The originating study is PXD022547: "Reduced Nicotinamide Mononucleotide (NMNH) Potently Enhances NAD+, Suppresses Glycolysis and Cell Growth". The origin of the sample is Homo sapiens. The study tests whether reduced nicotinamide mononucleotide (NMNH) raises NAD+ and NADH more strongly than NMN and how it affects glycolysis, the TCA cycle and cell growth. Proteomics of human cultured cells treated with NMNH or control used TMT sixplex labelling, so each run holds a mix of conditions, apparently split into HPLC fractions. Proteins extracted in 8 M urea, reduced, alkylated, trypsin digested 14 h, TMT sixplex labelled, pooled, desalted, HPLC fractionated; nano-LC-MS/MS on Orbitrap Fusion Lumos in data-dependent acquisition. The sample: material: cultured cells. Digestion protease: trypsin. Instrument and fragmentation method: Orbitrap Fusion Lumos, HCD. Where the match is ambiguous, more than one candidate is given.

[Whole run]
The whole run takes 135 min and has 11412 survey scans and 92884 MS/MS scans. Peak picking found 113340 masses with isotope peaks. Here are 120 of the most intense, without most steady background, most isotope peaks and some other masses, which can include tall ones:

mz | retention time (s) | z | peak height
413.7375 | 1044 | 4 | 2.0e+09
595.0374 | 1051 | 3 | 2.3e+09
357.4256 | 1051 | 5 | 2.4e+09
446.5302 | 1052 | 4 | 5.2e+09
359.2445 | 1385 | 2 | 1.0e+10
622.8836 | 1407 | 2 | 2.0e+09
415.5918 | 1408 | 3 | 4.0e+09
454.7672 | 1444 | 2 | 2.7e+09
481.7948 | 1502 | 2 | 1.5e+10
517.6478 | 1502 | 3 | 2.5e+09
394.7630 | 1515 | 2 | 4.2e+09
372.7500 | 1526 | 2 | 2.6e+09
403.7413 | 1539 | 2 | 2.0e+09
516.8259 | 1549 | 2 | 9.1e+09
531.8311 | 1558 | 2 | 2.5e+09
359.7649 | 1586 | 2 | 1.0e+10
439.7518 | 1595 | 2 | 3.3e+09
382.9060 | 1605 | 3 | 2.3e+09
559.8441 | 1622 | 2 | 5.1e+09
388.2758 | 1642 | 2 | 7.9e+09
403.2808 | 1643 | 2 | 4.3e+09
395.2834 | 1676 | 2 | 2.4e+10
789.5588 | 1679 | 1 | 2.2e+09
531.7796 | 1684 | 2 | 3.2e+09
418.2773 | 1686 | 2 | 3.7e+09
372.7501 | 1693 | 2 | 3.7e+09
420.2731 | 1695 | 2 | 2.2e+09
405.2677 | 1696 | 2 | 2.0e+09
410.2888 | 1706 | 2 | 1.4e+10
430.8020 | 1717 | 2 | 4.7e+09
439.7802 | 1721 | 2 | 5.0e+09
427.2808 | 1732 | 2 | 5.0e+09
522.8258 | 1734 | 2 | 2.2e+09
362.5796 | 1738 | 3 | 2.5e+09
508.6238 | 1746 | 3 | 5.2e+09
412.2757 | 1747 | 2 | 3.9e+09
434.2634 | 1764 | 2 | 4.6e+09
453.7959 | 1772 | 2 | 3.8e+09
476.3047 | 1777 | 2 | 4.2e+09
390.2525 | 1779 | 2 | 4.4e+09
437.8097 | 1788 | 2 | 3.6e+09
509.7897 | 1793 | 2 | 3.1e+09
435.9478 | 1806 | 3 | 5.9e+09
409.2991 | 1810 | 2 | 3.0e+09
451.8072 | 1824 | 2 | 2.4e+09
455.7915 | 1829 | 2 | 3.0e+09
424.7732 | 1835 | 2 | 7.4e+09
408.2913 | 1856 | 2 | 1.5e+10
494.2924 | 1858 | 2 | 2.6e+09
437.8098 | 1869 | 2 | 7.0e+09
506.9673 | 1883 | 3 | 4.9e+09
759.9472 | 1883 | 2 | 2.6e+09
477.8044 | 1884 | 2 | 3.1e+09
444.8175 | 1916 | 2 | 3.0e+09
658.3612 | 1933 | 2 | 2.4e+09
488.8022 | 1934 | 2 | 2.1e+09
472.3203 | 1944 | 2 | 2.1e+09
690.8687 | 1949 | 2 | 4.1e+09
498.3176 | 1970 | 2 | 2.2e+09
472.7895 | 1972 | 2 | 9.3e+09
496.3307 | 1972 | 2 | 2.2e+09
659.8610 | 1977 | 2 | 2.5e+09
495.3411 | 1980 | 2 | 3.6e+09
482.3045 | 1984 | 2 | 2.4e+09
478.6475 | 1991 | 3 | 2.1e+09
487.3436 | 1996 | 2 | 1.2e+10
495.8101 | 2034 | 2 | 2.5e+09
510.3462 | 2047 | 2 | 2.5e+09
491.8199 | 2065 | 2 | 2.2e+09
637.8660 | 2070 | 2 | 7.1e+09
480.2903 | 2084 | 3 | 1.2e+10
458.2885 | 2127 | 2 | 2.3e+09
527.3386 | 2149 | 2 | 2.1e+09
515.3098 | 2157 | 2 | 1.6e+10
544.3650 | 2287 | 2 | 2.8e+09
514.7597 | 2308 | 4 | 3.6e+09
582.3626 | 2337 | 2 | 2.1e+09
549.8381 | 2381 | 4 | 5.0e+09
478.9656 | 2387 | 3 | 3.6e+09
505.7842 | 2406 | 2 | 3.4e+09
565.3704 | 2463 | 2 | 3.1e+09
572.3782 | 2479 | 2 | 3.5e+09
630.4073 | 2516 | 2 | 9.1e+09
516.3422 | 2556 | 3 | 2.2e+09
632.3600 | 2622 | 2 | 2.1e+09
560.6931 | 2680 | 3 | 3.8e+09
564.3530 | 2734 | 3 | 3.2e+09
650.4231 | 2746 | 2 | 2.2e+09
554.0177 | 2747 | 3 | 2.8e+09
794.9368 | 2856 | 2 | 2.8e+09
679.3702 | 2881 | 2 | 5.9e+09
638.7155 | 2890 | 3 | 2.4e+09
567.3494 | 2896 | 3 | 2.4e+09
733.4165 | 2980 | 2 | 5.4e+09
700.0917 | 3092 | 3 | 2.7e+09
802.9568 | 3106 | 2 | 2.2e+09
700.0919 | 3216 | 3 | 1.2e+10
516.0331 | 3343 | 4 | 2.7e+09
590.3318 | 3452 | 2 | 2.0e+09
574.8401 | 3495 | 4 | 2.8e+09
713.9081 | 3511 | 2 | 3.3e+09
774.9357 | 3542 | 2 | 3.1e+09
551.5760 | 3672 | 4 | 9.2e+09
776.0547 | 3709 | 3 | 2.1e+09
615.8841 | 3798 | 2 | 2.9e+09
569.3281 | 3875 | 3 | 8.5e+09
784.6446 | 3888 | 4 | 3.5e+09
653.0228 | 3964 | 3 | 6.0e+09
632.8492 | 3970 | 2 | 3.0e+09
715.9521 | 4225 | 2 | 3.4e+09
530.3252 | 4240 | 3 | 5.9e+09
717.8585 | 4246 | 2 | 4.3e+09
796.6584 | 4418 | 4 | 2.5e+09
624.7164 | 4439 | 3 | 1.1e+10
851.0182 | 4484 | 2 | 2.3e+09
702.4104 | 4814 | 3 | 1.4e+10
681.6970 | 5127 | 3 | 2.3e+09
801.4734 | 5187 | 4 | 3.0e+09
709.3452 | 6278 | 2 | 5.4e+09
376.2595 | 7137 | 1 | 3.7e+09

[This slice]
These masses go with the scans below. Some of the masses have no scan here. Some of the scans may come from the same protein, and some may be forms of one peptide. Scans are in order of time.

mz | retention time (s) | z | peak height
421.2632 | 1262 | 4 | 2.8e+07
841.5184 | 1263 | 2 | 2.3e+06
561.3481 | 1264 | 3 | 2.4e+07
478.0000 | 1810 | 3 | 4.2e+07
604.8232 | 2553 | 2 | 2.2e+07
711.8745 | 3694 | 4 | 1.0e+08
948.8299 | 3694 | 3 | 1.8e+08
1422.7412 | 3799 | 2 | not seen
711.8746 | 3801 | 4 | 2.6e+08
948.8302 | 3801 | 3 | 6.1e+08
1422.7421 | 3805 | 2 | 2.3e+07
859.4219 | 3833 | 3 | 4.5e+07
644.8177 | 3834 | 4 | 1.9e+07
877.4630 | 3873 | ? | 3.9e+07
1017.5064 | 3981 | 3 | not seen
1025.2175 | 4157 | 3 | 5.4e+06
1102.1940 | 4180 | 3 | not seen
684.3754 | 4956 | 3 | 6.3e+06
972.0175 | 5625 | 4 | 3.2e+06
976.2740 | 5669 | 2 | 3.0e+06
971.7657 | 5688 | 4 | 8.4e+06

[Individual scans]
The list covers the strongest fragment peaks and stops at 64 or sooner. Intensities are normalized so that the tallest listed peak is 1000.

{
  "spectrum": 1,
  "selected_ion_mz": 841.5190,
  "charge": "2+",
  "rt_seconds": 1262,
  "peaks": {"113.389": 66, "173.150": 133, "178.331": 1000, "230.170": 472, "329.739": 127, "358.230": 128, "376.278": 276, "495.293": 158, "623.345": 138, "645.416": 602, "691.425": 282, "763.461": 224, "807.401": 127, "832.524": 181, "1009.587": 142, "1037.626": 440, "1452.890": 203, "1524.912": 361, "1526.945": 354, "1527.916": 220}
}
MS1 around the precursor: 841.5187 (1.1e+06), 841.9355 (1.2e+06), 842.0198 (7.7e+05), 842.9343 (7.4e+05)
Leading candidate: [+229.1629]-AGHGAGK[+229.1629]PTAK[+229.1629] 0.99
Labelled peaks: 376.278 y1, 645.416 y4, 691.425 y10^2, 358.230 b2, 495.293 b3, 623.345 b5, 1037.626 b7, 832.524 parent-H2O^2, 230.170 whole tag

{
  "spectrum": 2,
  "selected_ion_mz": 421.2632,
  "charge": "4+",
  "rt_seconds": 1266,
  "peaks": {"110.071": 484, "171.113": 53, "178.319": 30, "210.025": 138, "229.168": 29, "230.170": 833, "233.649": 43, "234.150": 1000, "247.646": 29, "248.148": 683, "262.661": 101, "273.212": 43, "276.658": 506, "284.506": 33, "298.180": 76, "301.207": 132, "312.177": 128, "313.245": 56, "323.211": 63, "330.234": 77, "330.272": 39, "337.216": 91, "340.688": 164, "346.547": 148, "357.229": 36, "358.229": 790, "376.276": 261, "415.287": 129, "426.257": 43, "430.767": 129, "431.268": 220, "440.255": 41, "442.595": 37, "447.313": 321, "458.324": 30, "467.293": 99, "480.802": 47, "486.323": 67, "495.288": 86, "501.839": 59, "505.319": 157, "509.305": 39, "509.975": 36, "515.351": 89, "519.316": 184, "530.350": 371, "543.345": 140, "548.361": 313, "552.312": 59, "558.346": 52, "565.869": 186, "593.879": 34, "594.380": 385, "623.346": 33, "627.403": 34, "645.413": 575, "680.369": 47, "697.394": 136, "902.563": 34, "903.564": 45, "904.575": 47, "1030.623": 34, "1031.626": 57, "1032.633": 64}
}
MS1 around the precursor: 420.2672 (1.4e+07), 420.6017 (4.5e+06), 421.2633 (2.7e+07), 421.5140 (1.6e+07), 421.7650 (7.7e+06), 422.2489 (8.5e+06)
Same neutral mass as scan 1, at another charge and at about the same time. The peaks in common include that scan's b2, b3, b5, y1 and y4.
Leading candidate: [+229.1629]-AGHGAGK[+229.1629]PTAK[+229.1629] 0.99
Labelled peaks: 376.276 y1, 447.313 y2, 548.361 y3, 645.413 y4, 323.211 y4^2, 501.839 y5^2, 530.350 y6^2, 565.869 y7^2, 594.380 y8^2, 301.207 b1, 358.229 b2, 495.288 b3, 248.148 b3^2, 552.312 b4, 276.658 b4^2, 623.346 b5, 312.177 b5^2, 680.369 b6, 340.688 b6^2, 519.316 b7^2, 346.547 b7^3, 627.403 y4-H2O, 273.212 a1, 330.234 a2, 467.293 a3, 415.287 int(GK[+229.1629]), 486.323 int(AGK[+229.1629]), 543.345 int(GAGK[+229.1629]), 110.071 H immonium, 230.170 whole tag

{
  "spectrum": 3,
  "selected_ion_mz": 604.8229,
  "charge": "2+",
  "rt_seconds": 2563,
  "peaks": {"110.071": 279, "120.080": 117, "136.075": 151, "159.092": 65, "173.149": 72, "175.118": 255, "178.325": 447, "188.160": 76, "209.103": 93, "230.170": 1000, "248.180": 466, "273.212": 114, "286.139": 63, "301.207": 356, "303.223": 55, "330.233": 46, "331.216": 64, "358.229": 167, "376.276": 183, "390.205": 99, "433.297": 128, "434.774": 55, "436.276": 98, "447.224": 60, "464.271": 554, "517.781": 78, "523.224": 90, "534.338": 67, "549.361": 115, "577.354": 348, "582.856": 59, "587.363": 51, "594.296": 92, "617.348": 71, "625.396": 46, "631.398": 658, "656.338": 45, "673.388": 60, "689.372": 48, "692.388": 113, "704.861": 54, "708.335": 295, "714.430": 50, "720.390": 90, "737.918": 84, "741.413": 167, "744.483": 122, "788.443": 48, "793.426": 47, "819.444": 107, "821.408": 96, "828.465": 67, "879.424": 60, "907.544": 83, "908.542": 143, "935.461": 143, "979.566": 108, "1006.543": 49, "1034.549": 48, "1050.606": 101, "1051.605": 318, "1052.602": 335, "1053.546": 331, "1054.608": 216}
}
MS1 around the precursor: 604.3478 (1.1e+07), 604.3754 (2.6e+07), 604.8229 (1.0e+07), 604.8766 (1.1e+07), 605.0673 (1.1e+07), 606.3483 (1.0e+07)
Leading candidate: [+229.1629]-C[+57.0215]GFNINVR 0.90
Labelled peaks: 175.118 y1, 819.444 y7, 390.205 b1, 447.224 b2, 594.296 b3, 708.335 b4, 821.408 b5, 935.461 b6, 1034.549 b7, 793.426 a5, 1006.543 a7, 120.080 F immonium, 230.170 whole tag
Apparently also in the isolation window: [+229.1629]-AYLPTGK[+229.1629] (2+, m/z 604.38): 376.276 y1, 433.297 y2, 464.271 b2, 577.354 b3, 631.398 y4, 744.483 y5, 907.544 y6

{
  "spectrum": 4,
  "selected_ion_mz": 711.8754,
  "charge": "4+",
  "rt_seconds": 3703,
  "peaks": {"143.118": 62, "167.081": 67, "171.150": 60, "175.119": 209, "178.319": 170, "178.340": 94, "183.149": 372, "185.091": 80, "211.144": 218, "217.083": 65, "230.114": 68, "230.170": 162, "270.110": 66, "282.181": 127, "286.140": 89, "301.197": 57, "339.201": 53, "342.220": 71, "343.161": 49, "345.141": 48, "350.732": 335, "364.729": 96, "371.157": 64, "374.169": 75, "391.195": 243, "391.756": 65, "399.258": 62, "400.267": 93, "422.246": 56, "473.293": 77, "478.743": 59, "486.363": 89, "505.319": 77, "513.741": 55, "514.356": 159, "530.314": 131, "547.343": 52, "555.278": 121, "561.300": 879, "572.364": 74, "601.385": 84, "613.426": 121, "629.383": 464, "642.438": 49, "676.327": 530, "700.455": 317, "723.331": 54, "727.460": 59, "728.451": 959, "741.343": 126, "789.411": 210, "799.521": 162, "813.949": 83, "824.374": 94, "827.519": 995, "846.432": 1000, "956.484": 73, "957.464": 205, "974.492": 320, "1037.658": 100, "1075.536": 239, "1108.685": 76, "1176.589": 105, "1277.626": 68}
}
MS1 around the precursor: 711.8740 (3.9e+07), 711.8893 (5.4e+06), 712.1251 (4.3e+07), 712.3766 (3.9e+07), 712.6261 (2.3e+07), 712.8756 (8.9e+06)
Leading candidate: VDK[+229.1629]GVVPLAGTDGETTTQGLDGLSER 0.99
Labelled peaks: 175.119 y1, 391.195 y3, 561.300 y5, 676.327 y6, 789.411 y7, 846.432 y8, 974.492 y9, 1075.536 y10, 1176.589 y11, 1277.626 y12, 572.364 b3, 629.383 b4, 728.451 b5, 364.729 b5^2, 827.519 b6, 1037.658 b8, 1108.685 b9, 374.169 y3-NH3, 956.484 y9-H2O, 957.464 y9-NH3, 478.743 y9-H2O^2, 601.385 a4, 700.455 a5, 799.521 a6, 183.149 int(PL-CO), 211.144 int(PL), 217.083 int(TD), 230.114 int(TQ), 282.181 int(PLA), 286.140 int(GLD), 339.201 int(PLAG), 343.161 int(GLDG), 345.141 int(AGTD), 473.293 int(DK[+229.1629]), 514.356 int(K[+229.1629]GV), 530.314 int(DK[+229.1629]G), 555.278 int(PLAGTD), 613.426 int(K[+229.1629]GVV), 230.170 whole tag

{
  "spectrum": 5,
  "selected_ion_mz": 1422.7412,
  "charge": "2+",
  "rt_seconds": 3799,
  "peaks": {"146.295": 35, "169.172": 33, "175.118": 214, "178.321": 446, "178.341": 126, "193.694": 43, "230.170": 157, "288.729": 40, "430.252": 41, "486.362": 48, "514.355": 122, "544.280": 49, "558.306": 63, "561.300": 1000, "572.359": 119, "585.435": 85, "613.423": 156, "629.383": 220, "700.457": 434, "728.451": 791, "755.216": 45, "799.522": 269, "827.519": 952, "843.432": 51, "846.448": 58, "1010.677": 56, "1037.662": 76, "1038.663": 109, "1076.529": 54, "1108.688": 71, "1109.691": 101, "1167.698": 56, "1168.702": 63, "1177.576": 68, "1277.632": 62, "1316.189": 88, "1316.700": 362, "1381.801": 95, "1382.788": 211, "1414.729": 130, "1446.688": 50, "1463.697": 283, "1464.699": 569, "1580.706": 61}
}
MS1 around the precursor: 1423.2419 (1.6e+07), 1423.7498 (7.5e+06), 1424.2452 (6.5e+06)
The same neutral mass as scan 4, at another charge, but 2 min later. Shared peaks include that scan's b4, b5, b6, b8, b9, y1, y5 and y12.
Leading candidate: VDK[+229.1629]GVVPLAGTDGETTTQGLDGLSER 0.90
Labelled peaks: 175.118 y1, 561.300 y5, 1277.632 y12, 1463.697 y14, 572.359 b3, 629.383 b4, 728.451 b5, 827.519 b6, 1037.662 b8, 1108.688 b9, 1381.801 b12, 544.280 y5-NH3, 1446.688 y14-NH3, 700.457 a5, 799.522 a6, 514.355 int(K[+229.1629]GV), 613.423 int(K[+229.1629]GVV), 230.170 whole tag

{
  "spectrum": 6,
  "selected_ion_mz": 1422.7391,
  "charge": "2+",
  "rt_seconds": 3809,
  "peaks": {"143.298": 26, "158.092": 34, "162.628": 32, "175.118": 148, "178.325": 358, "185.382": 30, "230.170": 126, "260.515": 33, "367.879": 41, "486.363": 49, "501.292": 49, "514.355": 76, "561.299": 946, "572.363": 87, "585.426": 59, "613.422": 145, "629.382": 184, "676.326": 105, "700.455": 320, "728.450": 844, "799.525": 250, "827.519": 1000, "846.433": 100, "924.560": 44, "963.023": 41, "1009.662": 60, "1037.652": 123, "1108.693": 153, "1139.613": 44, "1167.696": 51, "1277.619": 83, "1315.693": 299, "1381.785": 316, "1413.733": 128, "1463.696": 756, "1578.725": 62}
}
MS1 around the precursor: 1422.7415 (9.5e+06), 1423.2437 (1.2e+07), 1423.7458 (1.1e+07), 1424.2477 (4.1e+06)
The same precursor as scan 5 and at about the same time. Shared peaks include that scan's b5, b6, b8, b9, b12, y1, y5 and y14.
Leading candidate: VDK[+229.1629]GVVPLAGTDGETTTQGLDGLSER 0.99
Labelled peaks: 175.118 y1, 561.299 y5, 676.326 y6, 846.433 y8, 1463.696 y14, 1578.725 y15, 1315.693 y24^2, 572.363 b3, 629.382 b4, 728.450 b5, 827.519 b6, 1037.652 b8, 1108.693 b9, 1381.785 b12, 158.092 y1-NH3, 700.455 a5, 799.525 a6, 1009.662 a8, 1413.733 parent-H2O^2, 514.355 int(K[+229.1629]GV), 613.422 int(K[+229.1629]GVV), 230.170 whole tag

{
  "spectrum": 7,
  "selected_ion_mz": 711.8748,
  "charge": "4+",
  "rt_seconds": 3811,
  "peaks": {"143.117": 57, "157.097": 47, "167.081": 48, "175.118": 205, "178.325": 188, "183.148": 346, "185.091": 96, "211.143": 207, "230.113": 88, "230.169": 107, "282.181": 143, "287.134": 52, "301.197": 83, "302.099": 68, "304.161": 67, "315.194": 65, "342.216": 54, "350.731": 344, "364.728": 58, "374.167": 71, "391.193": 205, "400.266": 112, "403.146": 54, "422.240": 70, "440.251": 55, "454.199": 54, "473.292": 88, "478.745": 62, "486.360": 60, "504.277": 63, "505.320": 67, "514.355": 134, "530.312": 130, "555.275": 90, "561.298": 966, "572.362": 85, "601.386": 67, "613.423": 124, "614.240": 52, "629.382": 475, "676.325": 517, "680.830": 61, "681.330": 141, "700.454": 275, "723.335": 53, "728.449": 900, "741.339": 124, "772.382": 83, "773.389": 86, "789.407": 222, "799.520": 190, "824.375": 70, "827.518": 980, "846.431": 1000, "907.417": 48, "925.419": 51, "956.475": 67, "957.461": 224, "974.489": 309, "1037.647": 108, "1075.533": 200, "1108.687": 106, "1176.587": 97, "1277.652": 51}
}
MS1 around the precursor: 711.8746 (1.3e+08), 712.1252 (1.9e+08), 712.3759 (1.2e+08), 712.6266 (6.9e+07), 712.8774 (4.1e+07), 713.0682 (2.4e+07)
The same neutral mass as scan 5, in a different charge state and at about the same time. Shared peaks include that scan's b3, b4, b5, b6, b8, b9, y1 and y5.
Leading candidate: VDK[+229.1629]GVVPLAGTDGETTTQGLDGLSER 0.99
Labelled peaks: 175.118 y1, 304.161 y2, 391.193 y3, 504.277 y4, 561.298 y5, 676.325 y6, 789.407 y7, 846.431 y8, 974.489 y9, 1075.533 y10, 1176.587 y11, 572.362 b3, 629.382 b4, 315.194 b4^2, 728.449 b5, 364.728 b5^2, 827.518 b6, 1037.647 b8, 1108.687 b9, 287.134 y2-NH3, 374.167 y3-NH3, 772.382 y7-NH3, 956.475 y9-H2O, 957.461 y9-NH3, 478.745 y9-H2O^2, 601.386 a4, 700.454 a5, 799.520 a6, 157.097 int(GV), 183.148 int(PL-CO), 211.143 int(PL), 230.113 int(TQ), 282.181 int(PLA), 302.099 int(DGE), 403.146 int(TDGE), 440.251 int(PLAGT), 473.292 int(DK[+229.1629]), 514.355 int(K[+229.1629]GV), 530.312 int(DK[+229.1629]G), 555.275 int(PLAGTD), 613.423 int(K[+229.1629]GVV), 230.169 whole tag

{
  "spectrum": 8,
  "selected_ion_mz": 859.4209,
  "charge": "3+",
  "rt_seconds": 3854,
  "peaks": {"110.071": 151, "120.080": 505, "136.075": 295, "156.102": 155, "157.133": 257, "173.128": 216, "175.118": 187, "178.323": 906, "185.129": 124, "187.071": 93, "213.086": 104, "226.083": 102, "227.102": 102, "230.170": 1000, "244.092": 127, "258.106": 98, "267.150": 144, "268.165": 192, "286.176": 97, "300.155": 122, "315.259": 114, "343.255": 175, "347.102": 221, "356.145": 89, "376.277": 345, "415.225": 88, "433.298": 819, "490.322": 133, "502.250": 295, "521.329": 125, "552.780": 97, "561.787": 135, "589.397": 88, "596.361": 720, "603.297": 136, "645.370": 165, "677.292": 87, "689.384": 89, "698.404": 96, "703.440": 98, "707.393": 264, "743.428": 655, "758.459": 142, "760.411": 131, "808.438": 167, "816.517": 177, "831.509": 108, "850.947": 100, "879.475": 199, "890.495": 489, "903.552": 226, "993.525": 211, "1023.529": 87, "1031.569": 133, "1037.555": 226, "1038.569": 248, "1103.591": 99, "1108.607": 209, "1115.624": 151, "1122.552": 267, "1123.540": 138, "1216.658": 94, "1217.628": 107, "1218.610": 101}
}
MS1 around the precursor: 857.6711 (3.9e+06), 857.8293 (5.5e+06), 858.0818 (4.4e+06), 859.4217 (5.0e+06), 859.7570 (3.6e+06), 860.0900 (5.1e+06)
Leading candidate: K[+229.1629]YGETANEC[+57.0215]GEAFFFYGK[+229.1629] 0.99
Labelled peaks: 376.277 y1, 433.298 y2, 596.361 y3, 743.428 y4, 890.495 y5, 1037.555 y6, 1108.607 y7, 521.329 b2, 707.393 b4, 808.438 b5, 879.475 b6, 993.525 b7, 1122.552 b8, 561.787 b8^2, 689.384 b4-H2O, 552.780 b8-H2O^2, 187.071 int(GE), 226.083 int(NE-H2O), 244.092 int(NE), 258.106 int(GEA), 347.102 int(EC[+57.0215]G), 120.080 F immonium, 136.075 Y immonium, 230.170 whole tag

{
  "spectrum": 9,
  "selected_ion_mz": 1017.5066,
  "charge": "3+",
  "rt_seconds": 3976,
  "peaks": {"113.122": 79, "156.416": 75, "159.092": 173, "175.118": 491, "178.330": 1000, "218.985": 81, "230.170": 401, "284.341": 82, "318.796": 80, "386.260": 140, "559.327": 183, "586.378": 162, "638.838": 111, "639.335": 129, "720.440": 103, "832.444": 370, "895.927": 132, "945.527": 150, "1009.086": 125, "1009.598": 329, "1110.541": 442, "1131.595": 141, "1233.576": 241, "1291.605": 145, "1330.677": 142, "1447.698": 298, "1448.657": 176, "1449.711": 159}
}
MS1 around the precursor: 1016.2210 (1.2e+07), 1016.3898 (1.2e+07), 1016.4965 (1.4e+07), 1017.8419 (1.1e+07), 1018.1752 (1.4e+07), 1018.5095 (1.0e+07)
Leading candidate: unknown

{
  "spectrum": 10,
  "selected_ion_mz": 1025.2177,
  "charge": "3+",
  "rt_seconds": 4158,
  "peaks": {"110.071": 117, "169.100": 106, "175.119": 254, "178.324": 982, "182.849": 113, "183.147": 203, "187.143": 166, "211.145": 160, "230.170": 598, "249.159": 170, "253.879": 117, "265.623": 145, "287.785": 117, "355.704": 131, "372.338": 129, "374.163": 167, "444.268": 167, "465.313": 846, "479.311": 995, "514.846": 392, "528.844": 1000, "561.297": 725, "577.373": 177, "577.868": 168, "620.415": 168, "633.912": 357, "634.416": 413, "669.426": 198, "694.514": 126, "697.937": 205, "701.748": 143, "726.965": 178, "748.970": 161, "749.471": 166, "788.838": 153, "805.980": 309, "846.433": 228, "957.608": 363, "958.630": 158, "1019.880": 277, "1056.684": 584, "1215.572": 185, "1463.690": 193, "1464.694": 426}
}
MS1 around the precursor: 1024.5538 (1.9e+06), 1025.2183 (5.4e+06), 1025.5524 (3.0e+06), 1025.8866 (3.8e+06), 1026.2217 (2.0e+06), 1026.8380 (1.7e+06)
Compared with scan 4, the neutral mass is about 229.16 Da heavier. The peaks in common include scan 4's y1, y5 and y8. Moved by the same mass, divided by the ion's charge: scan 4's b5 to 957.608, b5^2 to 479.311, b6 to 1056.684.
Leading candidate: [+229.1629]-VDK[+229.1629]GVVPLAGTDGETTTQGLDGLSER 0.90
Labelled peaks: 175.119 y1, 561.297 y5, 846.433 y8, 1463.690 y14, 444.268 b2, 957.608 b5, 479.311 b5^2, 1056.684 b6, 528.844 b6^2, 577.373 b7^2, 633.912 b8^2, 669.426 b9^2, 697.937 b10^2, 805.980 b12^2, 374.163 y3-NH3, 183.147 int(PL-CO), 211.145 int(PL), 230.170 whole tag, 634.416 b8^2+i

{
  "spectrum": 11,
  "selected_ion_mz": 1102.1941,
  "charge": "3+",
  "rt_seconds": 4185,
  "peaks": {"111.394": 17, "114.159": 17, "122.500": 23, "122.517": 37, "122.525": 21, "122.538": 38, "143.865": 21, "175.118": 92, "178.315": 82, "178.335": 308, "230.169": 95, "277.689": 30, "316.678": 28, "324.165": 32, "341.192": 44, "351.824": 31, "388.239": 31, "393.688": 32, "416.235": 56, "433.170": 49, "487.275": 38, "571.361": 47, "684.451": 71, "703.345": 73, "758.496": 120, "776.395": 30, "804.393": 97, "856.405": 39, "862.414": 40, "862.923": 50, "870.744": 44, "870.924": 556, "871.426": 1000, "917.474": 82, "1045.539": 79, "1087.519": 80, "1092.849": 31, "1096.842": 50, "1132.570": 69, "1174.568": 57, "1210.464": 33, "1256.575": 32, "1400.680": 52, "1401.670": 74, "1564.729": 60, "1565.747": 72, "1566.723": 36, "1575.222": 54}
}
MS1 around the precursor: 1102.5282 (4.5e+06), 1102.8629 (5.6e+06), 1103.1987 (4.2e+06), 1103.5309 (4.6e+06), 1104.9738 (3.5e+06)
Leading candidate: [+229.1629]-GEASETLQSPGYDPSRPESFFQQSFQR 0.99
Labelled peaks: 175.118 y1, 1087.519 y8, 1174.568 y9, 1400.680 y11, 870.924 y14^2, 416.235 b2, 487.275 b3, 703.345 b5, 804.393 b6, 917.474 b7, 1045.539 b8, 1132.570 b9, 1564.729 b13, 1256.575 b21^2, 1565.747 b26^2, 324.165 y5-H2O^2, 862.414 y14-NH3^2, 388.239 a2, 776.395 a6, 341.192 int(PSR), 433.170 int(PGYD), 230.169 whole tag, 862.923 y14-NH3^2+i, 871.426 y14^2+i

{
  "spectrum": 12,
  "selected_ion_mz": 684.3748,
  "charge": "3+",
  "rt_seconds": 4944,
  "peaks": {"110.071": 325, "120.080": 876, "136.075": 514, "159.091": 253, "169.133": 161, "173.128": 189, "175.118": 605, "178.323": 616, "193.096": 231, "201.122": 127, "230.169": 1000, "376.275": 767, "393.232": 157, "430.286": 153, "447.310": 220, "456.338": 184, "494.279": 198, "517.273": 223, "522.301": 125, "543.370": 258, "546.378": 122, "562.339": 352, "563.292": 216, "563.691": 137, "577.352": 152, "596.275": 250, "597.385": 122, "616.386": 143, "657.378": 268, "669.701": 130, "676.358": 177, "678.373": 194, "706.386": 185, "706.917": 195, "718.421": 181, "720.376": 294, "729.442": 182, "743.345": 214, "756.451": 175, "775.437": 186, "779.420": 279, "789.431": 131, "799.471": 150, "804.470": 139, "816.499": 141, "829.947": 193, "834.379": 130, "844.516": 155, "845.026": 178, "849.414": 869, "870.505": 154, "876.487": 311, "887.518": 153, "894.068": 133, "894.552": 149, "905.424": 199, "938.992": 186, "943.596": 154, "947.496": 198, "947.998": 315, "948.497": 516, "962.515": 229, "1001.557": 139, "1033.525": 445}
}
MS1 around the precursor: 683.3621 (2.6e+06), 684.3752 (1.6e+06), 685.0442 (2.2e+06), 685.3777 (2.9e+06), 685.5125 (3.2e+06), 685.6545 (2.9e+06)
Leading candidate: [+229.1629]-YTPEEIAMATVTALRR 0.99
Labelled peaks: 175.118 y1, 616.386 y5, 816.499 y7, 779.420 y14^2, 829.947 y15^2, 393.232 b1, 494.279 b2, 720.376 b4, 849.414 b5, 1033.525 b7, 938.992 b15^2, 799.471 y7-NH3, 870.505 y8-NH3, 1001.557 y9-NH3, 678.373 parent-H2O^3, 136.075 Y immonium, 230.169 whole tag

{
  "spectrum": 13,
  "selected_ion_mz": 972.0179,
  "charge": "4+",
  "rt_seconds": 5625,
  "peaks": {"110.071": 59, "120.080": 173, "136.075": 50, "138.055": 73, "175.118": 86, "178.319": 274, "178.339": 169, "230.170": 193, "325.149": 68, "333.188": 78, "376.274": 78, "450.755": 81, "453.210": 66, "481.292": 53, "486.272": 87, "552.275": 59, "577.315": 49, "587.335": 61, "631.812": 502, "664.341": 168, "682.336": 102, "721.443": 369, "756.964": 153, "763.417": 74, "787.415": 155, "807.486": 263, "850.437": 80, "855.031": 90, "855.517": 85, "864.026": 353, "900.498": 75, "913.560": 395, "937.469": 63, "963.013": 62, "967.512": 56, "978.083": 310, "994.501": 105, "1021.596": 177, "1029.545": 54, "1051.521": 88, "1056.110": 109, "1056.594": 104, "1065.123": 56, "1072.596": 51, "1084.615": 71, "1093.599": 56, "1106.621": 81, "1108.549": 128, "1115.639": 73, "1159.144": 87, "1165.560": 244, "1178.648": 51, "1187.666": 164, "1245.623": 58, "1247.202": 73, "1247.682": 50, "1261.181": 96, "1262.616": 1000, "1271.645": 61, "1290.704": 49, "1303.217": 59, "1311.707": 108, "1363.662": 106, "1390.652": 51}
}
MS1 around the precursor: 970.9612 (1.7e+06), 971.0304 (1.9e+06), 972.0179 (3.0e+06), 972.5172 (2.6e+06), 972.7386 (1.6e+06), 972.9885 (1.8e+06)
Leading candidate: [+229.1629]-SGNVAELALK[+229.1629]ATLVESSTSGFTPGGGGSSVSMIASR isolated at M+1 0.99
Labelled peaks: 175.118 y1, 333.188 y3, 577.315 y5, 664.341 y6, 763.417 y7, 850.437 y8, 937.469 y9, 994.501 y10, 1051.521 y11, 1108.549 y12, 1165.560 y13, 1262.616 y14, 631.812 y14^2, 1363.662 y15, 682.336 y15^2, 587.335 b4, 787.415 b6, 900.498 b7, 1084.615 b9, 721.443 b10^2, 756.964 b11^2, 807.486 b12^2, 864.026 b13^2, 913.560 b14^2, 978.083 b15^2, 1021.596 b16^2, 1065.123 b17^2, 1115.639 b18^2, 1159.144 b19^2, 1187.666 b20^2, 855.031 b13-H2O^2, 855.517 b13-NH3^2, 1056.110 b17-H2O^2, 1056.594 b17-NH3^2, 1178.648 b20-H2O^2, 1303.217 b22-NH3^2, 967.512 parent-NH3^4, 120.080 F immonium, 230.170 whole tag

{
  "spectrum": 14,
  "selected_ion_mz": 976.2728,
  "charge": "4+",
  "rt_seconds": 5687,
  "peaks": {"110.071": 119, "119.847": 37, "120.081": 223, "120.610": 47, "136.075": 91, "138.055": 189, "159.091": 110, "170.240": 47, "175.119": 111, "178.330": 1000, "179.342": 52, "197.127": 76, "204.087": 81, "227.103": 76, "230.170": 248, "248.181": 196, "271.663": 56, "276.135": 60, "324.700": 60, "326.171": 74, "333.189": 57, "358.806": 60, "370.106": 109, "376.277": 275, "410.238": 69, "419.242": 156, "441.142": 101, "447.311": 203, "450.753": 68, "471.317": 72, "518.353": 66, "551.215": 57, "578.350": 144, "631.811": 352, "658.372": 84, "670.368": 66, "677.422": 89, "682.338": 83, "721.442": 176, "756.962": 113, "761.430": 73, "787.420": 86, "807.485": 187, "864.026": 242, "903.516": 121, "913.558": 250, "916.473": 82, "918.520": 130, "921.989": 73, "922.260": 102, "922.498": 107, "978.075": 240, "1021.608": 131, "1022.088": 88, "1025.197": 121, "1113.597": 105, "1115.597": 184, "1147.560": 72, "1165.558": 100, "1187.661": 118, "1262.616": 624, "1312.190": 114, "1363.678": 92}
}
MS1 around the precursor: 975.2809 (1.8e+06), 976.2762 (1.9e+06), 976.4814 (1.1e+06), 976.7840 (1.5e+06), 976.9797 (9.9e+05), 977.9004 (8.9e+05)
Leading candidate: [+229.1629]-SGNVAELALK[+229.1629]ATLVESSTSGFTP[+15.9949]GGGGSSVSMIASR isolated at M+2 0.65 / [+229.1629]-SGNVAELALK[+229.1629]ATLVESSTSGFTPGGGGSSVSM[+15.9949]IASR isolated at M+2 0.25
Too few site-determining ions to place the modification firmly.
Labelled peaks for the first candidate: 175.119 y1, 333.189 y3, 1165.558 y13, 658.372 b5, 787.420 b6, 721.442 b10^2, 756.962 b11^2, 807.485 b12^2, 864.026 b13^2, 913.558 b14^2, 978.075 b15^2, 1021.608 b16^2, 1187.661 b20^2, 1147.560 y13-H2O, 120.081 F immonium, 230.170 whole tag

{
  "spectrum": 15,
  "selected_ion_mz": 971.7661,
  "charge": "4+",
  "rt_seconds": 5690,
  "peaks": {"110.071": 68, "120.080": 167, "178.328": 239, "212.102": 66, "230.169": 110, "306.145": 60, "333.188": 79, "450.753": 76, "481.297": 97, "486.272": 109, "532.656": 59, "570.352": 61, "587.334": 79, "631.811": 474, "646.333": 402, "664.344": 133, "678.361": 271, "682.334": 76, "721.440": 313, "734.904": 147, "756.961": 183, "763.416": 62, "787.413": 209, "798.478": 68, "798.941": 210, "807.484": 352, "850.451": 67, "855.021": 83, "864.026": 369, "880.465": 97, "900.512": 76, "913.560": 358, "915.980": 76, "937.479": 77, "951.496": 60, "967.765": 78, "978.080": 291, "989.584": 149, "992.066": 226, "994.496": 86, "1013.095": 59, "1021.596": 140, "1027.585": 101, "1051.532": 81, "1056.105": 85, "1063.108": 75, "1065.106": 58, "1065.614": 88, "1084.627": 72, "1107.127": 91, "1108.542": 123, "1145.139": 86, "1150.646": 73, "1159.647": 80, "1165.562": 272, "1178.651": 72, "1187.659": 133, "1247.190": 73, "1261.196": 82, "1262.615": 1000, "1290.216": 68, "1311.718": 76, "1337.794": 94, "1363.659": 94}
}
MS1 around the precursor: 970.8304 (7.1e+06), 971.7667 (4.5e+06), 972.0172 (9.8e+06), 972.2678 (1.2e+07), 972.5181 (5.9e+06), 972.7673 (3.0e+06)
Leading candidate: [+229.1629]-SGNVAELALK[+229.1629]ATLVESSTSGFTPGGGGSSVSMIASR 0.99
Labelled peaks: 333.188 y3, 664.344 y6, 763.416 y7, 850.451 y8, 937.479 y9, 994.496 y10, 1108.542 y12, 1165.562 y13, 1262.615 y14, 631.811 y14^2, 1363.659 y15, 682.334 y15^2, 587.334 b4, 787.413 b6, 1084.627 b9, 721.440 b10^2, 756.961 b11^2, 807.484 b12^2, 864.026 b13^2, 913.560 b14^2, 978.080 b15^2, 1021.596 b16^2, 1065.106 b17^2, 1187.659 b20^2, 1261.196 b21^2, 1311.718 b22^2, 646.333 y6-H2O, 798.478 b12-H2O^2, 855.021 b13-H2O^2, 1056.105 b17-H2O^2, 1107.127 b18-NH3^2, 1150.646 b19-NH3^2, 1178.651 b20-H2O^2, 212.102 int(PGG), 306.145 int(GFT), 120.080 F immonium, 230.169 whole tag, 1065.614 b17^2+i

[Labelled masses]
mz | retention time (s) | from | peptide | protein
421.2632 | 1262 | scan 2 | [+229.1629]-AGHGAGK[+229.1629]PTAK[+229.1629] | PREP
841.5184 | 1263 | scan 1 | [+229.1629]-AGHGAGK[+229.1629]PTAK[+229.1629] | PREP
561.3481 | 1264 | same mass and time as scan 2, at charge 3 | [+229.1629]-AGHGAGK[+229.1629]PTAK[+229.1629] | PREP
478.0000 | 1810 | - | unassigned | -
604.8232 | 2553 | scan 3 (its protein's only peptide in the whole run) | [+229.1629]-C[+57.0215]GFNINVR | POLR1H (rests on one peptide)
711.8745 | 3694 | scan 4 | VDK[+229.1629]GVVPLAGTDGETTTQGLDGLSER | ALDOC
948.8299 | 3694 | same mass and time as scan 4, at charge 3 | VDK[+229.1629]GVVPLAGTDGETTTQGLDGLSER | ALDOC
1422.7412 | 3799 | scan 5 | VDK[+229.1629]GVVPLAGTDGETTTQGLDGLSER | ALDOC
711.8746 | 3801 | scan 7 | VDK[+229.1629]GVVPLAGTDGETTTQGLDGLSER | ALDOC
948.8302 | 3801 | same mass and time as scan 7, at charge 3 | VDK[+229.1629]GVVPLAGTDGETTTQGLDGLSER | ALDOC
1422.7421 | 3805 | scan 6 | VDK[+229.1629]GVVPLAGTDGETTTQGLDGLSER | ALDOC
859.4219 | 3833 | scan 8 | K[+229.1629]YGETANEC[+57.0215]GEAFFFYGK[+229.1629] | NASP
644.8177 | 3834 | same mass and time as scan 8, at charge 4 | K[+229.1629]YGETANEC[+57.0215]GEAFFFYGK[+229.1629] | NASP
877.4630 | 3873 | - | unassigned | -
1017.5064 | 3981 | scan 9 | unassigned | -
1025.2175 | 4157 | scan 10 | [+229.1629]-VDK[+229.1629]GVVPLAGTDGETTTQGLDGLSER | ALDOC
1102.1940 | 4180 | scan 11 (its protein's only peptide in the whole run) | [+229.1629]-GEASETLQSPGYDPSRPESFFQQSFQR | PKMYT1 (rests on one peptide)
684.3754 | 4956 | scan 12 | [+229.1629]-YTPEEIAMATVTALRR | ALDOC
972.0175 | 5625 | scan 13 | [+229.1629]-SGNVAELALK[+229.1629]ATLVESSTSGFTPGGGGSSVSMIASR isolated at M+1 | NASP
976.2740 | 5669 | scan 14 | [+229.1629]-SGNVAELALK[+229.1629]ATLVESSTSGFTP[+15.9949]GGGGSSVSMIASR isolated at M+2 (site uncertain) | NASP
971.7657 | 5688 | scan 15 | [+229.1629]-SGNVAELALK[+229.1629]ATLVESSTSGFTPGGGGSSVSMIASR | NASP

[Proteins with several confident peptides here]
- Scans 4, 5, 6, 7, 10 and 12: 2 peptides of Fructose-bisphosphate aldolase C (ALDOC, P09972). These scans cover residues 109-134 and 244-259 of its 364 residues.
- Scans 8, 13, 14 and 15: 2 peptides of Nuclear autoantigenic sperm protein (NASP, P49321). These scans cover residues 76-93 and 662-697 of its 788 residues.